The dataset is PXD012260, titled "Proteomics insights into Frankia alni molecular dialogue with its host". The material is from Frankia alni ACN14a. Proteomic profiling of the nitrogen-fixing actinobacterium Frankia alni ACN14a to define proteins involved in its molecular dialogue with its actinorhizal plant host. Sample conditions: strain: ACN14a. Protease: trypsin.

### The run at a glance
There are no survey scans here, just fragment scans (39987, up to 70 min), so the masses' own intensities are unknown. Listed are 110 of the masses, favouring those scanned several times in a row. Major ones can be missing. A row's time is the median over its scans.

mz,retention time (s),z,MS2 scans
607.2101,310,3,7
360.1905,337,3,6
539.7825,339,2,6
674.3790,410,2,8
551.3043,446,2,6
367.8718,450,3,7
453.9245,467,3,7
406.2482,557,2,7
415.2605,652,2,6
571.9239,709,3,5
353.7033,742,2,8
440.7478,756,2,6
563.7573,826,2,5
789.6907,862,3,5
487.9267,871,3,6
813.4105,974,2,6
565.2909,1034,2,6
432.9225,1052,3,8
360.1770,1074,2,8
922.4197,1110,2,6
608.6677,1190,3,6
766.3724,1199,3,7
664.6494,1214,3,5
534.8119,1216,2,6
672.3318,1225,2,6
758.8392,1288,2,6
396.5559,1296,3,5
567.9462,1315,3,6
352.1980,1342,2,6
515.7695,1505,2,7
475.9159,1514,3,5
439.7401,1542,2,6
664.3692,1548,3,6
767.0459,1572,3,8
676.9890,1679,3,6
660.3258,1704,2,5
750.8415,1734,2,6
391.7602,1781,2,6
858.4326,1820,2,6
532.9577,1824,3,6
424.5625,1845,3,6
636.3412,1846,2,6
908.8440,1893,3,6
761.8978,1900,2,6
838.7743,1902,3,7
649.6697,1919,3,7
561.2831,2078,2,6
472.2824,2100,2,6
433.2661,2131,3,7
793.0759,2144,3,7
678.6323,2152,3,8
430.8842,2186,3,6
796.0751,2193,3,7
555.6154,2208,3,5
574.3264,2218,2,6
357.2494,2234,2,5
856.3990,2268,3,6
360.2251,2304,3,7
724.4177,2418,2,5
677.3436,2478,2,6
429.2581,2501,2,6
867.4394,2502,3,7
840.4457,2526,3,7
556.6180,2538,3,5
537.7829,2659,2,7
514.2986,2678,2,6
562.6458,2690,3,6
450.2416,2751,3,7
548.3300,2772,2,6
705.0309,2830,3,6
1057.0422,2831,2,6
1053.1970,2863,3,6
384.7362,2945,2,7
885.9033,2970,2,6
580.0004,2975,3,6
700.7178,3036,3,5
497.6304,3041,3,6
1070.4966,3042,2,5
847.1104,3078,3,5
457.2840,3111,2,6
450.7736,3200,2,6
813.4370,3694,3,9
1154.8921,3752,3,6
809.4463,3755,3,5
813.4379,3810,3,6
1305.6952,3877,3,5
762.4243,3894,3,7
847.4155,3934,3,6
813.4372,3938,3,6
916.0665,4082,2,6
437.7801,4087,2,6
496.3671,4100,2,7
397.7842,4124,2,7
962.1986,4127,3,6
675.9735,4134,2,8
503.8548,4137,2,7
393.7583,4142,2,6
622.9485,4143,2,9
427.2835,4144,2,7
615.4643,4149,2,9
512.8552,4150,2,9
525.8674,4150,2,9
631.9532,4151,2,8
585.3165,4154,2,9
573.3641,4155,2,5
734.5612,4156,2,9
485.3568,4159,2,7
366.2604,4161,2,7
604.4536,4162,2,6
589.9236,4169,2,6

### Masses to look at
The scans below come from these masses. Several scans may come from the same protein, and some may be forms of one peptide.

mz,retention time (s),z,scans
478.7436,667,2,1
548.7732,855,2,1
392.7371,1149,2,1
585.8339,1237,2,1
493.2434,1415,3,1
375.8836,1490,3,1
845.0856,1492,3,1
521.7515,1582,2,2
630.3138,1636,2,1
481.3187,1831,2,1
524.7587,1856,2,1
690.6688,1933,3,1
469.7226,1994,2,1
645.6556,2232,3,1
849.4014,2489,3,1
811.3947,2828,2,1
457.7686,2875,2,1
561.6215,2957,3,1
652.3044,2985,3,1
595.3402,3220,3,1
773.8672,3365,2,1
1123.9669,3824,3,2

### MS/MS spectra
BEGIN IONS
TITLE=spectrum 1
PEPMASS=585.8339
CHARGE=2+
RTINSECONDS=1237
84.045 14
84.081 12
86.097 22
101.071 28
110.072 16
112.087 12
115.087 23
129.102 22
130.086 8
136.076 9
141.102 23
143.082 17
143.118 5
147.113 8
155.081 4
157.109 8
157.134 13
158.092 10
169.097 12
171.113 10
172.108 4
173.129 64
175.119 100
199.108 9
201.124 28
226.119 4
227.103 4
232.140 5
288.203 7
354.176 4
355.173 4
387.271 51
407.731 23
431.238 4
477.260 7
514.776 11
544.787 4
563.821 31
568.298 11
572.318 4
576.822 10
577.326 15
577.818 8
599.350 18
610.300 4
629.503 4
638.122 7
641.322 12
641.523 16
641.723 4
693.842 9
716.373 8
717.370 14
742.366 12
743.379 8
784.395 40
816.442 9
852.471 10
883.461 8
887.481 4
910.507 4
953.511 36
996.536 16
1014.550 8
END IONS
Assignments:
immonium L/I	86.097
immonium R-NH3	112.087
y1-H2O	157.109
y1-NH3	158.092
a2	173.129
y1	175.119
b2	201.124
y2	288.203
y3	387.271
y9-NH3 2+	477.260
b6	572.318
parent-H2O 2+	576.822
parent-H2O 2+ 13C	577.326
y5	599.350
b8	784.395
y8-NH3	852.471
b9	883.461
y9-NH3	953.511
Peptide call: TVTGGRPDVLR
Probability correct: 85%

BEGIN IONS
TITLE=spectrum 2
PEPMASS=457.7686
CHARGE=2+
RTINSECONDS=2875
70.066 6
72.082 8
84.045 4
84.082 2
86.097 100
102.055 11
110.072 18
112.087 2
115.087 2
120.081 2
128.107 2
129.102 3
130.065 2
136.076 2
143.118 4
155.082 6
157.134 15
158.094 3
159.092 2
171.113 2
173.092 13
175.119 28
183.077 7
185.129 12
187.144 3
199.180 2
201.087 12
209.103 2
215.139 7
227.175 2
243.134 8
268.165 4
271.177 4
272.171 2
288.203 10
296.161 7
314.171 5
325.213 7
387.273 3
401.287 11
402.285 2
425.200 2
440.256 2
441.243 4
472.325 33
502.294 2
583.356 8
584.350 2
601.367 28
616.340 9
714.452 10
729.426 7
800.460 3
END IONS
Assignments:
immonium E-H2O	84.045
immonium L/I	86.097
a1	102.055
immonium R-NH3	112.087
y1-NH3	158.094
a2	173.092
y1	175.119
b2-H2O	183.077
LL-CO internal	199.180
b2	201.087
LE-CO internal	215.139
LL internal	227.175
LE internal	243.134
y2-NH3	271.177
y2	288.203
b3-H2O	296.161
b3	314.171
y3	401.287
b4-H2O	425.200
y4	472.325
y5-H2O	583.356
y5	601.367
y6	714.452
Peptide call: EALEALLR
Probability correct: 99%
Probable second peptide in the scan: LALNDVLR, charge 2, m/z 457.28; its peaks: b2 185.129, y3 387.273, y5 616.340, y6 729.426, y7 800.460

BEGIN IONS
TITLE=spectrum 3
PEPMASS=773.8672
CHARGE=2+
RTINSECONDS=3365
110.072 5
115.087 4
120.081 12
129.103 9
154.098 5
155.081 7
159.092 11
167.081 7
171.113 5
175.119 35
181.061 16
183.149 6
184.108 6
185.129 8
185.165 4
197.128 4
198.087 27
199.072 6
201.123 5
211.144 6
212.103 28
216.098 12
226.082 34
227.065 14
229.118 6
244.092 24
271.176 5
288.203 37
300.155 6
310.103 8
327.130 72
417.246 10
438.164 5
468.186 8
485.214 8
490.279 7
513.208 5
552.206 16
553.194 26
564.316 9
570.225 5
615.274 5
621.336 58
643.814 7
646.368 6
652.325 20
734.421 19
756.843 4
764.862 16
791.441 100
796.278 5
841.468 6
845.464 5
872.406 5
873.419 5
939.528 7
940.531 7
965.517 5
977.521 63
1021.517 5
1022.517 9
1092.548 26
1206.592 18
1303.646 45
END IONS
Assignments:
immonium F	120.081
immonium W	159.092
GL internal	171.113
y1	175.119
PN-CO internal	184.108
PN internal	212.103
a2	216.098
b2-H2O	226.082
b2-NH3	227.065
b2	244.092
y2-NH3	271.176
y2	288.203
DPN internal	327.130
y3	417.246
b4-NH3	438.164
PNDW internal	513.208
b5-H2O	552.206
b5-NH3	553.194
y4	564.316
y5	621.336
y11-NH3 2+	643.814
y11 2+	652.325
y6	734.421
parent-H2O 2+	764.862
y7	791.441
y8	977.521
y9	1092.548
y10	1206.592
y11	1303.646
Peptide call: QDPNDWGLGFEIR
Probability correct: 99%

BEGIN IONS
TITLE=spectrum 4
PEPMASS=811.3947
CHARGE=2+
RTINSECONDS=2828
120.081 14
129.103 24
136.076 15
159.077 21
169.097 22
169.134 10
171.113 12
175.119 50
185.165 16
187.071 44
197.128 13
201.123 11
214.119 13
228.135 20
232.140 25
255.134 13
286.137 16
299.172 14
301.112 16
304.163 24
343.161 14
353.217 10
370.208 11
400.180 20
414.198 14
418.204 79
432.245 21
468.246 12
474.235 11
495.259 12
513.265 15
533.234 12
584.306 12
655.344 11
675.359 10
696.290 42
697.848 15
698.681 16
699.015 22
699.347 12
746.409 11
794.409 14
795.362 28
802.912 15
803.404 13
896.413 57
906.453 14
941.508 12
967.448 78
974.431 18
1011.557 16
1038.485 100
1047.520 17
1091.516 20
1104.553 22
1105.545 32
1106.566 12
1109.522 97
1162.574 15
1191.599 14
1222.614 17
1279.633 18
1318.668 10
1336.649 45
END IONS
Assignments:
immonium Y	136.076
a2	159.077
AV internal	171.113
y1	175.119
b2	187.071
TV internal	201.123
VGG internal	214.119
AVG internal	228.135
y2	232.140
b3	286.137
GGLA internal	299.172
b4	343.161
b5	400.180
y4	418.204
b6-H2O	495.259
b6	513.265
y5	533.234
b7	584.306
b8	655.344
y6	696.290
y7	795.362
y8	896.413
y9	967.448
y10	1038.485
y11-H2O	1091.516
y11	1109.522
y12	1222.614
y13	1279.633
y14	1336.649
Peptide call: DAVGGLAAATVYDGEGR
Probability correct: 99%

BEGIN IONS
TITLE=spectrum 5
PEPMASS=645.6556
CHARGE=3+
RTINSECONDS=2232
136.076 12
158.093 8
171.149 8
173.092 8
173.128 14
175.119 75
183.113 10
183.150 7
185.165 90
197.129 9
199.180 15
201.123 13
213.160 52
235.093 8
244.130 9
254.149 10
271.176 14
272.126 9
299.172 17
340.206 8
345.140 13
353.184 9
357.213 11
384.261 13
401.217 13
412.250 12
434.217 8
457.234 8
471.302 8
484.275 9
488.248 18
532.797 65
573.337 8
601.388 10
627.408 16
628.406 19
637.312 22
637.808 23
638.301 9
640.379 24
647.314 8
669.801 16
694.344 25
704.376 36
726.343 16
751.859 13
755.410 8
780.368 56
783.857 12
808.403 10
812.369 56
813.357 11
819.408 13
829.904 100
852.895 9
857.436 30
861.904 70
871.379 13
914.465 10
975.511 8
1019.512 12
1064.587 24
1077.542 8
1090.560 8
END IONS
Assignments:
y1-NH3	158.093
y1	175.119
a2	185.165
b2	213.160
VGD internal	272.126
b5	484.275
y8 2+	488.248
y11 2+	669.801
y12-CH4SO 2+	694.344
y12 2+	726.343
y13-CH4SO 2+	751.859
y14-CH4SO 2+	780.368
y13 2+	783.857
y14 2+	812.369
y15-CH4SO 2+	829.904
y15-H2O 2+	852.895
y15 2+	861.904
Peptide call: LVVGDLTM[+15.9949]DEESREVAR
Probability correct: 90%

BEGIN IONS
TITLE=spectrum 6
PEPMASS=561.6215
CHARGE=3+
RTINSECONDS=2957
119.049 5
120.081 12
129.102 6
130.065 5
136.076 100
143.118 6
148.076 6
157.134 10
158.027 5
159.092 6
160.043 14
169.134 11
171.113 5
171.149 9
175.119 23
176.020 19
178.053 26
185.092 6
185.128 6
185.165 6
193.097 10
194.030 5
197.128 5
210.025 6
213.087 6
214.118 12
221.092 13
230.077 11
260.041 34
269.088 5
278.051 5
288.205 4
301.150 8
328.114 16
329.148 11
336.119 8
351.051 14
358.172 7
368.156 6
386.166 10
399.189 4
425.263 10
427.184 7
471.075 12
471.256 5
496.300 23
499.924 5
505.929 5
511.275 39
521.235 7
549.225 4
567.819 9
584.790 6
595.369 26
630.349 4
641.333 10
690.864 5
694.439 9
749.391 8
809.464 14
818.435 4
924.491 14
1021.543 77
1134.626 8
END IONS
Assignments:
immonium Y	136.076
VA-CO internal	143.118
VA internal	171.113
y1	175.119
PD-CO internal	185.092
a2	193.097
PD internal	213.087
GGV internal	214.118
b2	221.092
GDG internal	230.077
y2	288.205
PDD internal	328.114
DGGV internal	329.148
b3	336.119
y3	425.263
PDDV internal	427.184
y4	496.300
y9 2+	511.275
a6	521.235
b6	549.225
y10 2+	567.819
y5	595.369
y6	694.439
y7	809.464
y8	924.491
y9	1021.543
y10	1134.626
Peptide call: YGDGGVIPDDVVAHLR
Probability correct: 99%

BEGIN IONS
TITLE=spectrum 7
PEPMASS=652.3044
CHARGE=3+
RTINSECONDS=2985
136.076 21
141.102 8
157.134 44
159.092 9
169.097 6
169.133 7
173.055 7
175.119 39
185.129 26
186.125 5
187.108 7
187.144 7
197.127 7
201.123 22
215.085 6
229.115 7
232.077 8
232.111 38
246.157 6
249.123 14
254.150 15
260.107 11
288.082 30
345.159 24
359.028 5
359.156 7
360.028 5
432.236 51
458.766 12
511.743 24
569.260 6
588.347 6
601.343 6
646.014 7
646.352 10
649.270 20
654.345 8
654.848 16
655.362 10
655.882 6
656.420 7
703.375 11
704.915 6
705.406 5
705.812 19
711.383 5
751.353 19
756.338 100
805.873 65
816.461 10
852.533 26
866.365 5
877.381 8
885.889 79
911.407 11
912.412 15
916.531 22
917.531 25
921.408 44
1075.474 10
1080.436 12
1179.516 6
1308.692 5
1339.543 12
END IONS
Assignments:
a2	157.134
immonium W	159.092
GD internal	173.055
y1	175.119
b2	185.129
VT internal	201.123
AC[+57.0215] internal	232.077
C[+57.0215]V-CO internal	232.111
y2	246.157
C[+57.0215]V internal	260.107
b3	345.159
y3	432.236
y8 2+	511.743
y9 2+	569.260
y10 2+	649.270
y11 2+	705.812
y6	751.353
y12 2+	756.338
y13 2+	805.873
y14-NH3 2+	877.381
y14 2+	885.889
y15 2+	921.408
Peptide call: LAC[+57.0215]VTLC[+57.0215]DRDFGDWAR
Probability correct: 99%
Probable second peptide in the scan: EFAGKLPWAHLDIAGTAR, charge 3, m/z 651.68; its peaks: y6 588.347, b6 646.352, y7 703.375, y8 816.461

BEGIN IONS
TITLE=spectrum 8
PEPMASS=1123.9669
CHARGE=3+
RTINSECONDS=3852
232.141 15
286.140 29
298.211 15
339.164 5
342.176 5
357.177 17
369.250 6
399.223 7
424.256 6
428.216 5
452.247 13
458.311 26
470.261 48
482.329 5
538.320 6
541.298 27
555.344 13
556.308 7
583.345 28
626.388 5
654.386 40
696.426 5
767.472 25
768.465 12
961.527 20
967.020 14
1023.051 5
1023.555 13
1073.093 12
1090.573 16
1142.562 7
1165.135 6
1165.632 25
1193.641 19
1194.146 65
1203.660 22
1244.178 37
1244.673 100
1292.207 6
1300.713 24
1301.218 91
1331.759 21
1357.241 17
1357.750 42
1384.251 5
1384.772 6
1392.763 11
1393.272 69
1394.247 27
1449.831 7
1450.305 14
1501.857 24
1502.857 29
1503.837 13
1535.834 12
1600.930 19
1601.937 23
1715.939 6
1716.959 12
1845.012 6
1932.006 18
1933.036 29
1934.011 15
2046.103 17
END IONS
Assignments: none made
Peptide call: unknown
Some peaks fit a peptide that may have been co-isolated: AILGDIAILTGGQVISEDVGLKLESTSLDLLGR, charge 3, m/z 1122.97; its peaks: y2 232.141, b3 298.211, y4 458.311, b5 470.261, b6 583.345, b7 654.386, y9 961.527, y10 1090.573, y11 1203.660, y12 1331.759, y14 1501.857, y15 1600.930

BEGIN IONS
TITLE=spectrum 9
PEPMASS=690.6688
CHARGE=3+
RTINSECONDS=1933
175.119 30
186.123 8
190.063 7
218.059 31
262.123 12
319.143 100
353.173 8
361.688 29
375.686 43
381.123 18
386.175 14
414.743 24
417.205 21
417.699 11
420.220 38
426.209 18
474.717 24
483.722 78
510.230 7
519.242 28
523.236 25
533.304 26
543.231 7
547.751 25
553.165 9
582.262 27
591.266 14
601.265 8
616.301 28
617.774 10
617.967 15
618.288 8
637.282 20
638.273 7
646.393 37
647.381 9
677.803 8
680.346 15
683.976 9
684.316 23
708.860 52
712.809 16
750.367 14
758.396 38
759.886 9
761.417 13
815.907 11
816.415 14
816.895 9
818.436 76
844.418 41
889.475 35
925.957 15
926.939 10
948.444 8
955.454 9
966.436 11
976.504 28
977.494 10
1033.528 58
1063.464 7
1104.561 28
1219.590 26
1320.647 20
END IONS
Assignments:
y1	175.119
b5 2+	262.123
b6 2+	319.143
b7 2+	375.686
b4	386.175
b8-H2O 2+	417.205
b8-NH3 2+	417.699
y4	420.220
b8 2+	426.209
b9-H2O 2+	474.717
b9 2+	483.722
b10-H2O 2+	510.230
b10 2+	519.242
b5	523.236
y5	533.304
b11 2+	547.751
b12-H2O 2+	582.262
b12 2+	591.266
b6	637.282
y6	646.393
b15 2+	712.809
b7	750.367
y7	761.417
b17-H2O 2+	816.895
y8	818.436
y9	889.475
b20 2+	948.444
b9	966.436
y10	976.504
y11	1033.528
y12	1104.561
y13	1219.590
y14	1320.647
Peptide call: GRGDHNLTDAGSAGDLLGTSR
Probability correct: 99%

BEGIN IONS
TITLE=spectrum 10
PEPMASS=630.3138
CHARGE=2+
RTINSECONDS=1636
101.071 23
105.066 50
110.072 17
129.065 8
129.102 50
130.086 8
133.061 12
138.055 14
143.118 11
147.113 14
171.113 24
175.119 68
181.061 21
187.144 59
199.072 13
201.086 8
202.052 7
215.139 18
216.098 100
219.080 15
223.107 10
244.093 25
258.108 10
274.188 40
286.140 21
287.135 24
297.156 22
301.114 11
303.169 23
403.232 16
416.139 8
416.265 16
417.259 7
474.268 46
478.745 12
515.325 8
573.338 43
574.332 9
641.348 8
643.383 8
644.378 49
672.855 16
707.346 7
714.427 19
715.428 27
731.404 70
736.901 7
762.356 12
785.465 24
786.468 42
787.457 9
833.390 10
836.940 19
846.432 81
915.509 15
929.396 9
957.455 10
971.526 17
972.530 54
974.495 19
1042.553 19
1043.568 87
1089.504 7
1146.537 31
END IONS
Assignments:
immonium Q	101.071
a2	143.118
b2	171.113
y1	175.119
y2	274.188
b3	286.140
GDQ internal	301.114
y3	403.232
GDQD internal	416.139
y4	474.268
y9-H2O 2+	478.745
y5	573.338
y6	644.378
y7	731.404
y8	846.432
y9-NH3	957.455
y9	974.495
y10	1089.504
y11	1146.537
Peptide call: LGDQDSAVAEVR
Probability correct: 99%
Probable second peptide in the scan: SQAGEAAQVLQR, charge 2, m/z 629.33; its peaks: b2 216.098, b3 287.135, y3 416.265, y6 714.427, y7 785.465, y9 971.526

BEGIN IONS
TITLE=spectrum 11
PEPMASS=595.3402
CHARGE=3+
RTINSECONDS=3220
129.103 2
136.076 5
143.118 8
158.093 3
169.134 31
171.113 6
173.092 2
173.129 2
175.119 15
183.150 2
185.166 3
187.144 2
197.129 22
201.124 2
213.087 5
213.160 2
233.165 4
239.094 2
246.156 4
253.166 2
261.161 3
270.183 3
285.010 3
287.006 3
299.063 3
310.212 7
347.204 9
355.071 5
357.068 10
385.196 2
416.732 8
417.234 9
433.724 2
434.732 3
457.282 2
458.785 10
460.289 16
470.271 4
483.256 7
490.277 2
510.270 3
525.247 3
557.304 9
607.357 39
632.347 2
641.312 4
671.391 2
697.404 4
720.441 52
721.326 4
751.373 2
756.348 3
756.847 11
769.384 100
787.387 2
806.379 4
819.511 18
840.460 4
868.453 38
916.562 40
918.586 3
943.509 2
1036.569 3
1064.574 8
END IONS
Assignments:
y1-NH3	158.093
VP-CO internal	169.134
TA internal	173.092
y1	175.119
VL-CO internal	185.166
VP internal	197.129
PD internal	213.087
VL internal	213.160
LF-CO internal	233.165
y2	246.156
b2-NH3	253.166
LF internal	261.161
PVL internal	310.212
y3	347.204
b7 2+	385.196
b8 2+	434.732
PVLF internal	457.282
y8 2+	458.785
y4	460.289
b4	470.271
b9 2+	483.256
b5	557.304
y5	607.357
y6	720.441
b7-H2O	751.373
b7	769.384
y7	819.511
a8	840.460
b8	868.453
y8	916.562
b10	1064.574
Peptide call: LRAESPDVPVLFLTAR
Probability correct: 99%

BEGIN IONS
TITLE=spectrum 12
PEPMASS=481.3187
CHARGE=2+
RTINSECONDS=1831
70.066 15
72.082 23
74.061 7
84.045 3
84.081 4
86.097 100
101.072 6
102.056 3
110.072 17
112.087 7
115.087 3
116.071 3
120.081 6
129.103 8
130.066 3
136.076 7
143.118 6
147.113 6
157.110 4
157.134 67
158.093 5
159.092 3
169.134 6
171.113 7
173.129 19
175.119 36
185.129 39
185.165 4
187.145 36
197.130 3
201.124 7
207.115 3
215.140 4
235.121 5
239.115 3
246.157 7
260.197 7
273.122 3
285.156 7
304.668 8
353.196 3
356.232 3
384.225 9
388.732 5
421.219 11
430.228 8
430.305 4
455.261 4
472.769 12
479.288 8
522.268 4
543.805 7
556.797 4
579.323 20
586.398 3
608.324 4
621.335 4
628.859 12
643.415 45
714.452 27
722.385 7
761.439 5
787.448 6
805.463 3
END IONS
Assignments: none made
Peptide call: no reliable match

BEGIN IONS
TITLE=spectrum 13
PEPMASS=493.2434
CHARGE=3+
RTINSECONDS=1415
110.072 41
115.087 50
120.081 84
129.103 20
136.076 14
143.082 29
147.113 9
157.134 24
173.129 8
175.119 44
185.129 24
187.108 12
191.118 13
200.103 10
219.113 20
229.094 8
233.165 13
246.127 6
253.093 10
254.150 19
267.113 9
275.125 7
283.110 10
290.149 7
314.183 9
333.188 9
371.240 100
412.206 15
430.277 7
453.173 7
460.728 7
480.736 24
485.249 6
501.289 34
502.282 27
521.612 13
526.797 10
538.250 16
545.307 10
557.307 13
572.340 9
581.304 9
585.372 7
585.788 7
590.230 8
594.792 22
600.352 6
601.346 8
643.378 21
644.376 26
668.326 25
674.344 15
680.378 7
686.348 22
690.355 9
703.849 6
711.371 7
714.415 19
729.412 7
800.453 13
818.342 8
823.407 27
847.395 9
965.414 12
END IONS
Assignments:
immonium H	110.072
a2	115.087
immonium F	120.081
b2	143.082
y1	175.119
AF-CO internal	191.118
AF internal	219.113
DH internal	253.093
HH internal	275.125
b3	290.149
y3	371.240
y7 2+	412.206
HEAD internal	453.173
y8 2+	480.736
y9 2+	538.250
y5	557.307
y10-H2O 2+	585.788
y10 2+	594.792
y11 2+	668.326
y6	686.348
y12 2+	703.849
y7	823.407
Peptide call: AAFLDHHEADPVR
Probability correct: 99%

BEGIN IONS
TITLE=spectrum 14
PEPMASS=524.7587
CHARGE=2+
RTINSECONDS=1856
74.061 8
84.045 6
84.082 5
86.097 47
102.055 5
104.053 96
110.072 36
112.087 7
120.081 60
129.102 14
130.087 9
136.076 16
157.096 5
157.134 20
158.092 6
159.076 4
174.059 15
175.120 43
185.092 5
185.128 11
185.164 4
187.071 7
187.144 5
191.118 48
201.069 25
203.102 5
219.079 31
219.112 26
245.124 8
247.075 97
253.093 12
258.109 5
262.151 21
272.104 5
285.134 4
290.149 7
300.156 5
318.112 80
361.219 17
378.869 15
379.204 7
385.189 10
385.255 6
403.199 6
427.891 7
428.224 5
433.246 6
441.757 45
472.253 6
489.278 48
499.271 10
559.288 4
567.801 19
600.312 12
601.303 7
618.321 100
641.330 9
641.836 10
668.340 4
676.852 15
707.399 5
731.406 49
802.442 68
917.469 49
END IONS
Assignments:
immonium E-H2O	84.045
immonium L/I	86.097
immonium E	102.055
immonium M	104.053
immonium R-NH3	112.087
AL-CO internal	157.134
y1-NH3	158.092
DA-CO internal	159.076
y1	175.120
AL internal	185.128
DA internal	187.071
a2	219.079
y2-NH3	245.124
b2	247.075
EQ internal	258.109
y2	262.151
DAL internal	300.156
b3	318.112
y3	361.219
y4-NH3	472.253
y4	489.278
y5-H2O	600.312
y5	618.321
y6	731.406
y7	802.442
y8	917.469
Peptide call: MDALEQVSR
Probability correct: 99%

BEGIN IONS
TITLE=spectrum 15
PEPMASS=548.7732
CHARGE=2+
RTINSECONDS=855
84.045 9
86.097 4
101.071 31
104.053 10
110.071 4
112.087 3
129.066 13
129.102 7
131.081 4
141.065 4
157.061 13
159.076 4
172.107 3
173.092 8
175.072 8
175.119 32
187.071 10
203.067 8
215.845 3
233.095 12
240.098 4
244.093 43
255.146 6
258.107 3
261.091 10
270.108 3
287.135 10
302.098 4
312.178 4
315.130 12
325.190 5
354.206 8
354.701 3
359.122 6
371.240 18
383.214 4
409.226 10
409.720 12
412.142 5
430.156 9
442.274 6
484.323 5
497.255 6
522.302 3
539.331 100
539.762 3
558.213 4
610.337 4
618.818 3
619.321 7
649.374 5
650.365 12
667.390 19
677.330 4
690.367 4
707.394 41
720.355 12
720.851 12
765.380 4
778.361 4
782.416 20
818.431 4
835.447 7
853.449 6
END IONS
Assignments:
immonium Q-NH3	84.045
a2	101.071
immonium R-NH3	112.087
b2	129.066
DA-CO internal	159.076
y1	175.119
DA internal	187.071
b3	244.093
a4	287.135
DAD internal	302.098
b4	315.130
GDAD internal	359.122
y3	371.240
b5-H2O	412.142
b5	430.156
y4	442.274
y5-NH3	522.302
y5	539.331
parent-H2O 2+	539.762
b6	558.213
y6-NH3	650.365
y6	667.390
y7	782.416
y8-H2O	835.447
y8	853.449
Peptide call: AGDADQPAPVR
Probability correct: 99%

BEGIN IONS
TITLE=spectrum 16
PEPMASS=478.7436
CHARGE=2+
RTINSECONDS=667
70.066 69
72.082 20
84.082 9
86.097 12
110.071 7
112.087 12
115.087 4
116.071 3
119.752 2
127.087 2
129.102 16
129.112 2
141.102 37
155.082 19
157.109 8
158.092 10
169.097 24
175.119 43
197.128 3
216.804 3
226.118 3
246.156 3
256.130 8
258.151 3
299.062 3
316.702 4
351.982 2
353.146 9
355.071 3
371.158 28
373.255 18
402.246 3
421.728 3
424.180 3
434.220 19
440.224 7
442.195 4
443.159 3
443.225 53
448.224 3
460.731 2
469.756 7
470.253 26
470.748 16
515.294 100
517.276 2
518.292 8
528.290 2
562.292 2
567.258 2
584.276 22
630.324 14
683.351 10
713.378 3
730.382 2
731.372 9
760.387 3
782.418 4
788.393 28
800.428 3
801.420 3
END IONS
Assignments:
immonium P	70.066
immonium R-NH3	112.087
PG-CO internal	127.087
immonium R	129.112
a2	141.102
PG internal	155.082
y1-H2O	157.109
y1-NH3	158.092
b2	169.097
y1	175.119
b3	226.118
y2	246.156
PGT internal	256.130
y5 2+	258.151
PGTD internal	371.158
b5-H2O	424.180
y9-H2O 2+	434.220
b5	442.195
y9 2+	443.225
y5	515.294
y6	630.324
y7	731.372
y8	788.393
Peptide call: APGTDPATAR
Probability correct: 99%

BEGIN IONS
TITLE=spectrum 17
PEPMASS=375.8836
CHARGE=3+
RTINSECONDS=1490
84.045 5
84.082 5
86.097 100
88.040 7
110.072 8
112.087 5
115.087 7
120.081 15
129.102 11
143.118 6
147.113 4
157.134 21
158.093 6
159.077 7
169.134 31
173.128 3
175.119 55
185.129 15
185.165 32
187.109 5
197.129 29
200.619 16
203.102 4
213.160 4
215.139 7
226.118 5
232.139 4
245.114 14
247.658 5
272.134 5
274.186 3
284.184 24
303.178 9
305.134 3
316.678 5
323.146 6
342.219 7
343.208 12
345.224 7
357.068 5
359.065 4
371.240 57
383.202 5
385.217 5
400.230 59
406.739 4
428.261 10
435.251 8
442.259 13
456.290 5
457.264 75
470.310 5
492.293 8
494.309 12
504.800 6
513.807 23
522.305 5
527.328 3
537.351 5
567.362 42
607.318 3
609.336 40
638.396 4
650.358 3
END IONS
Assignments:
immonium E-H2O	84.045
immonium L/I	86.097
immonium D	88.040
immonium R-NH3	112.087
y1-NH3	158.093
y1	175.119
y3 2+	200.619
a2	215.139
b4-H2O 2+	247.658
y2	303.178
y3-NH3	383.202
LRD internal	385.217
y3	400.230
y7 2+	442.259
b4-H2O	494.309
b5-H2O	609.336
Peptide call: ELLRDVPQR
Probability correct: 99%
Probable second peptide in the scan: IAPVPVR, charge 2, m/z 376.24; its peaks: b2 185.129, y2 274.186, y3 371.240, y4 470.310, y5 567.362, y6 638.396

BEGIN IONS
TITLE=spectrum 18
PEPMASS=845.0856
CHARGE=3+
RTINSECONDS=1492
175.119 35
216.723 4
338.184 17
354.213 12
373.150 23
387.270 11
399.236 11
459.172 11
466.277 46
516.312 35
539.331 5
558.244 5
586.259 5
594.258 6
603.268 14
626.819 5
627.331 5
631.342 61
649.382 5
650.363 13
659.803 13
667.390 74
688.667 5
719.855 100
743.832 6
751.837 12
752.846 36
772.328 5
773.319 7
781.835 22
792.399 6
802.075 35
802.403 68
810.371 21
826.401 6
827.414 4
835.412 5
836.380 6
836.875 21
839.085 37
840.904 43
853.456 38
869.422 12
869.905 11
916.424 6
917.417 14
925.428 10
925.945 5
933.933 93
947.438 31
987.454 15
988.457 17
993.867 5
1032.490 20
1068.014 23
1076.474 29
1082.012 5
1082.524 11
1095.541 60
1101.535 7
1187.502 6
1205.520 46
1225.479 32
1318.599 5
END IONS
Relative to scan 15, the neutral mass is about 1436.70 Da heavier. Recurring here: that scan's y1, y5, y6 and y8.
Assignments:
y1	175.119
y3-NH3	354.213
b3	399.236
y5	539.331
y12 2+	626.819
y6-NH3	650.363
y6	667.390
y14 2+	719.855
y24 3+	802.075
y24 3+ 13C	802.403
parent-H2O 3+	839.085
b17 2+	840.904
y8	853.456
y17 2+	869.422
b19-NH3 2+	925.428
b19 2+	933.933
y21 2+	1032.490
y22 2+	1068.014
b22 2+	1082.012
b11	1095.541
Peptide call: ELRAPSAASPDGERAGDADQPAPVR
Probability correct: 90%
Probable second peptide in the scan: ADWIEEHNDDYRK, charge 2, m/z 845.88; its peaks: b3 373.150, y3 466.277, y6 810.371, y7 947.438, y8 1076.474, y9 1205.520, b10 1225.479, y10 1318.599

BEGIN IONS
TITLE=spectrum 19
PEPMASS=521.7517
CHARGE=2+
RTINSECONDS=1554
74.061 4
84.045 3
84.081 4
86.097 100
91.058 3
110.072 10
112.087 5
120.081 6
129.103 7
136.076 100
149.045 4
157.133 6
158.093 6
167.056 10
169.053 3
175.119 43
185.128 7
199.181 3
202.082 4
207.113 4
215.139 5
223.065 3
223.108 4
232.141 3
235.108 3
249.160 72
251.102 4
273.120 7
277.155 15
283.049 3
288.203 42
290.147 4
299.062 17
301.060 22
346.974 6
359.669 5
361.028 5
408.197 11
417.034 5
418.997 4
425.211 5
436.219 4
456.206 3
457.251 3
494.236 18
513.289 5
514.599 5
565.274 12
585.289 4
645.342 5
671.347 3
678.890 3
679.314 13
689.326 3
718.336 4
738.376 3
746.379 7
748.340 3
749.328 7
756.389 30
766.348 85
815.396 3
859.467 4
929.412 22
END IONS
Assignments:
immonium L/I	86.097
immonium R-NH3	112.087
immonium F	120.081
immonium Y	136.076
y1-NH3	158.093
y1	175.119
SN internal	202.082
YS-CO internal	223.108
a2	249.160
YS internal	251.102
y2-NH3	273.120
b2	277.155
y2	290.147
y8-H2O 2+	456.206
y4	494.236
y5	565.274
y6	679.314
y7-H2O	748.340
y7-NH3	749.328
y7	766.348
y8	929.412
Peptide call: IYSNAGFDR
Probability correct: 99%

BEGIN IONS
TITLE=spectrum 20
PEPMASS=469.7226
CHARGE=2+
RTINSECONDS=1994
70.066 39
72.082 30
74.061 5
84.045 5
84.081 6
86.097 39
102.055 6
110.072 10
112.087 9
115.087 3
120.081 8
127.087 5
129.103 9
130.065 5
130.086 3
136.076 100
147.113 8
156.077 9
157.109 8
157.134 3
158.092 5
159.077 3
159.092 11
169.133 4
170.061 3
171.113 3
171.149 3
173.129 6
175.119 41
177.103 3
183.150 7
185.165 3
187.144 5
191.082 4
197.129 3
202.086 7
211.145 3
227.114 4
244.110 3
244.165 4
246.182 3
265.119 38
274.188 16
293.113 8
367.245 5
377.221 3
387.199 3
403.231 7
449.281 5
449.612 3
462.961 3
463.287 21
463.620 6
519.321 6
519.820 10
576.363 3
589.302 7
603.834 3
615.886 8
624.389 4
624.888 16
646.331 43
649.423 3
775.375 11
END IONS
Assignments:
immonium V	72.082
immonium E-H2O	84.045
immonium E	102.055
immonium R-NH3	112.087
immonium Y	136.076
y1-H2O	157.109
y1-NH3	158.092
immonium W	159.092
y1	175.119
GW internal	244.110
a2	265.119
y2	274.188
b2	293.113
y3	403.231
y5	646.331
y6	775.375
Peptide call: YEGWEVR
Probability correct: 99%

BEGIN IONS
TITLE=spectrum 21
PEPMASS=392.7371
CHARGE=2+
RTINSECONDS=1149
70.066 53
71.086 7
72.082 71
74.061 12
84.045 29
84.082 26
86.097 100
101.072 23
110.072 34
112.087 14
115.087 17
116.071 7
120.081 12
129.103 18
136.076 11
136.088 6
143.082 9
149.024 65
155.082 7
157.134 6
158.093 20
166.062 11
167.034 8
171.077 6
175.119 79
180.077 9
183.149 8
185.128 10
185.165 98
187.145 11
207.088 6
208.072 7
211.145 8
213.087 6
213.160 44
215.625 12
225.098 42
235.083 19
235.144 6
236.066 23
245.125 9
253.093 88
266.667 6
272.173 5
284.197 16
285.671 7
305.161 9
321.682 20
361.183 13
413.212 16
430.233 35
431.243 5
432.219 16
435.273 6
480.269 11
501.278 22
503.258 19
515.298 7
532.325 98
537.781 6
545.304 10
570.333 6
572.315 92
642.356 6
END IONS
Assignments:
immonium P	70.066
immonium V	72.082
immonium T	74.061
immonium L/I	86.097
immonium R-NH3	112.087
AA-CO internal	115.087
AA internal	143.082
PG internal	155.082
LA-CO internal	157.134
y1-NH3	158.093
y1	175.119
LA internal	185.128
a2	185.165
b2	213.160
y4 2+	215.625
b3	284.197
y4-NH3	413.212
y5	501.278
y6	572.315
Peptide call: VLAAPGTR
Probability correct: 99%

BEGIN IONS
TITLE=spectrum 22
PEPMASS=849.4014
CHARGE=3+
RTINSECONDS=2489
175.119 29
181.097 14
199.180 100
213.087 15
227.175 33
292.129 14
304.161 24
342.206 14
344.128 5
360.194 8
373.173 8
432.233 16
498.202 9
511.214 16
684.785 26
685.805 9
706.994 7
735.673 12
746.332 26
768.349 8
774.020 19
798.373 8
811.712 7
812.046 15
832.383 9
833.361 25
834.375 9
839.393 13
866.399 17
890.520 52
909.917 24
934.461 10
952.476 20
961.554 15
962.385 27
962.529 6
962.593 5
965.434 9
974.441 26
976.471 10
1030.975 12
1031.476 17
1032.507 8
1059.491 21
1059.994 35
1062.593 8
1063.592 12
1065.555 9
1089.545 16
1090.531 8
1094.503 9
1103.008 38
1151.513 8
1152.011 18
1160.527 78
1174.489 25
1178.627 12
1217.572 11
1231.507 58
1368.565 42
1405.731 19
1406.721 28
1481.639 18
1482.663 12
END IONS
Assignments:
y1	175.119
a2	199.180
PD internal	213.087
b2	227.175
y2	304.161
b3	342.206
LDSG internal	373.173
y12 2+	684.785
y20 3+	735.673
y6	746.332
y21 3+	774.020
y22 3+	811.712
y22 3+ 13C	812.046
y7	833.361
y15 2+	866.399
y16 2+	909.917
b9-H2O	934.461
b9	952.476
y17-H2O 2+	965.434
y17 2+	974.441
y18 2+	1030.975
y18 2+ 13C	1031.476
y19 2+	1059.491
y19 2+ 13C	1059.994
b10	1065.555
y20-NH3 2+	1094.503
y20 2+	1103.008
y21-H2O 2+	1151.513
y21-NH3 2+	1152.011
y21 2+	1160.527
y10	1174.489
b11	1178.627
y11	1231.507
y12	1368.565
y13	1481.639
Peptide call: LLDSGLESHLIHGPDESPSEEER
Probability correct: 99%

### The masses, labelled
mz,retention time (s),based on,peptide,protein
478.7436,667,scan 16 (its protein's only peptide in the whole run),APGTDPATAR,Monooxygenase with luciferase-like ATPase activity (Q0RSP8) (rests on one peptide)
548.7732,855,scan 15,AGDADQPAPVR,Acetyltransferase (Q0RNR6)
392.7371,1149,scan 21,VLAAPGTR,Beta-lactamase-related domain-containing protein (Q0RRI7)
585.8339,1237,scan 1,TVTGGRPDVLR,amiB
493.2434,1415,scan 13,AAFLDHHEADPVR,Acetyltransferase (Q0RNR6)
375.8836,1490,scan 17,ELLRDVPQR,Acetyltransferase (Q0RNR6)
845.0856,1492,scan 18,ELRAPSAASPDGERAGDADQPAPVR,Acetyltransferase (Q0RNR6)
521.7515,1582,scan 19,IYSNAGFDR,Beta-lactamase-related domain-containing protein (Q0RRI7)
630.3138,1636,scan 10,LGDQDSAVAEVR,amiB
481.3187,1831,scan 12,unknown,-
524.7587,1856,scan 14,MDALEQVSR,Beta-lactamase-related domain-containing protein (Q0RRI7)
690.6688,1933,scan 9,GRGDHNLTDAGSAGDLLGTSR,VWFA domain-containing protein (Q0RCI6)
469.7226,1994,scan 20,YEGWEVR,Two-component system response regulator (Partial match) (Q0RSU6)
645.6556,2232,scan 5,LVVGDLTM[+15.9949]DEESREVAR,Two-component system response regulator (Partial match) (Q0RSU6)
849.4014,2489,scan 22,LLDSGLESHLIHGPDESPSEEER,amiB
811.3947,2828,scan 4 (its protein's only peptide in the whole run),DAVGGLAAATVYDGEGR,Acyl-CoA thioesterase-like N-terminal HotDog domain-containing protein (Q0RK56) (rests on one peptide)
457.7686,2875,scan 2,EALEALLR,VWFA domain-containing protein (Q0RCI6)
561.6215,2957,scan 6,YGDGGVIPDDVVAHLR,Regulatory protein (Q0RI63)
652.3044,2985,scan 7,LAC[+57.0215]VTLC[+57.0215]DRDFGDWAR,Beta-lactamase-related domain-containing protein (Q0RRI7)
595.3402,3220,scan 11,LRAESPDVPVLFLTAR,Two-component system response regulator (Partial match) (Q0RSU6)
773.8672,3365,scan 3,QDPNDWGLGFEIR,Beta-lactamase-related domain-containing protein (Q0RRI7)
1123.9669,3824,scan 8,unknown,-

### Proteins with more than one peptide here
- Scans 1, 10 and 22: 3 peptides of N-acetymuramyl-L-alanine amidase (amiB, Q0RAP4). These scans cover residues 3-14, 200-210 and 262-284 of its 423 residues.
- Scans 2 and 9: 2 peptides of VWFA domain-containing protein (FRAAL6215, Q0RCI6). These scans cover residues 43-50 and 403-423 of its 664 residues.
- Scans 3, 7, 14, 19 and 21: 5 peptides of Beta-lactamase-related domain-containing protein (FRAAL1170, Q0RRI7). These scans cover residues 1-9, 97-104, 106-114, 200-212 and 247-262 of its 285 residues.
- Scans 5, 11 and 20: 3 peptides of Two-component system response regulator (Partial match) (FRAAL0685, Q0RSU6). These scans cover residues 40-46, 84-99 and 149-165 of its 358 residues.
- Scans 13, 15, 17 and 18: 4 peptides of Acetyltransferase (FRAAL2171, Q0RNR6). These scans cover residues 22-34, 126-134 and 179-203 of its 203 residues.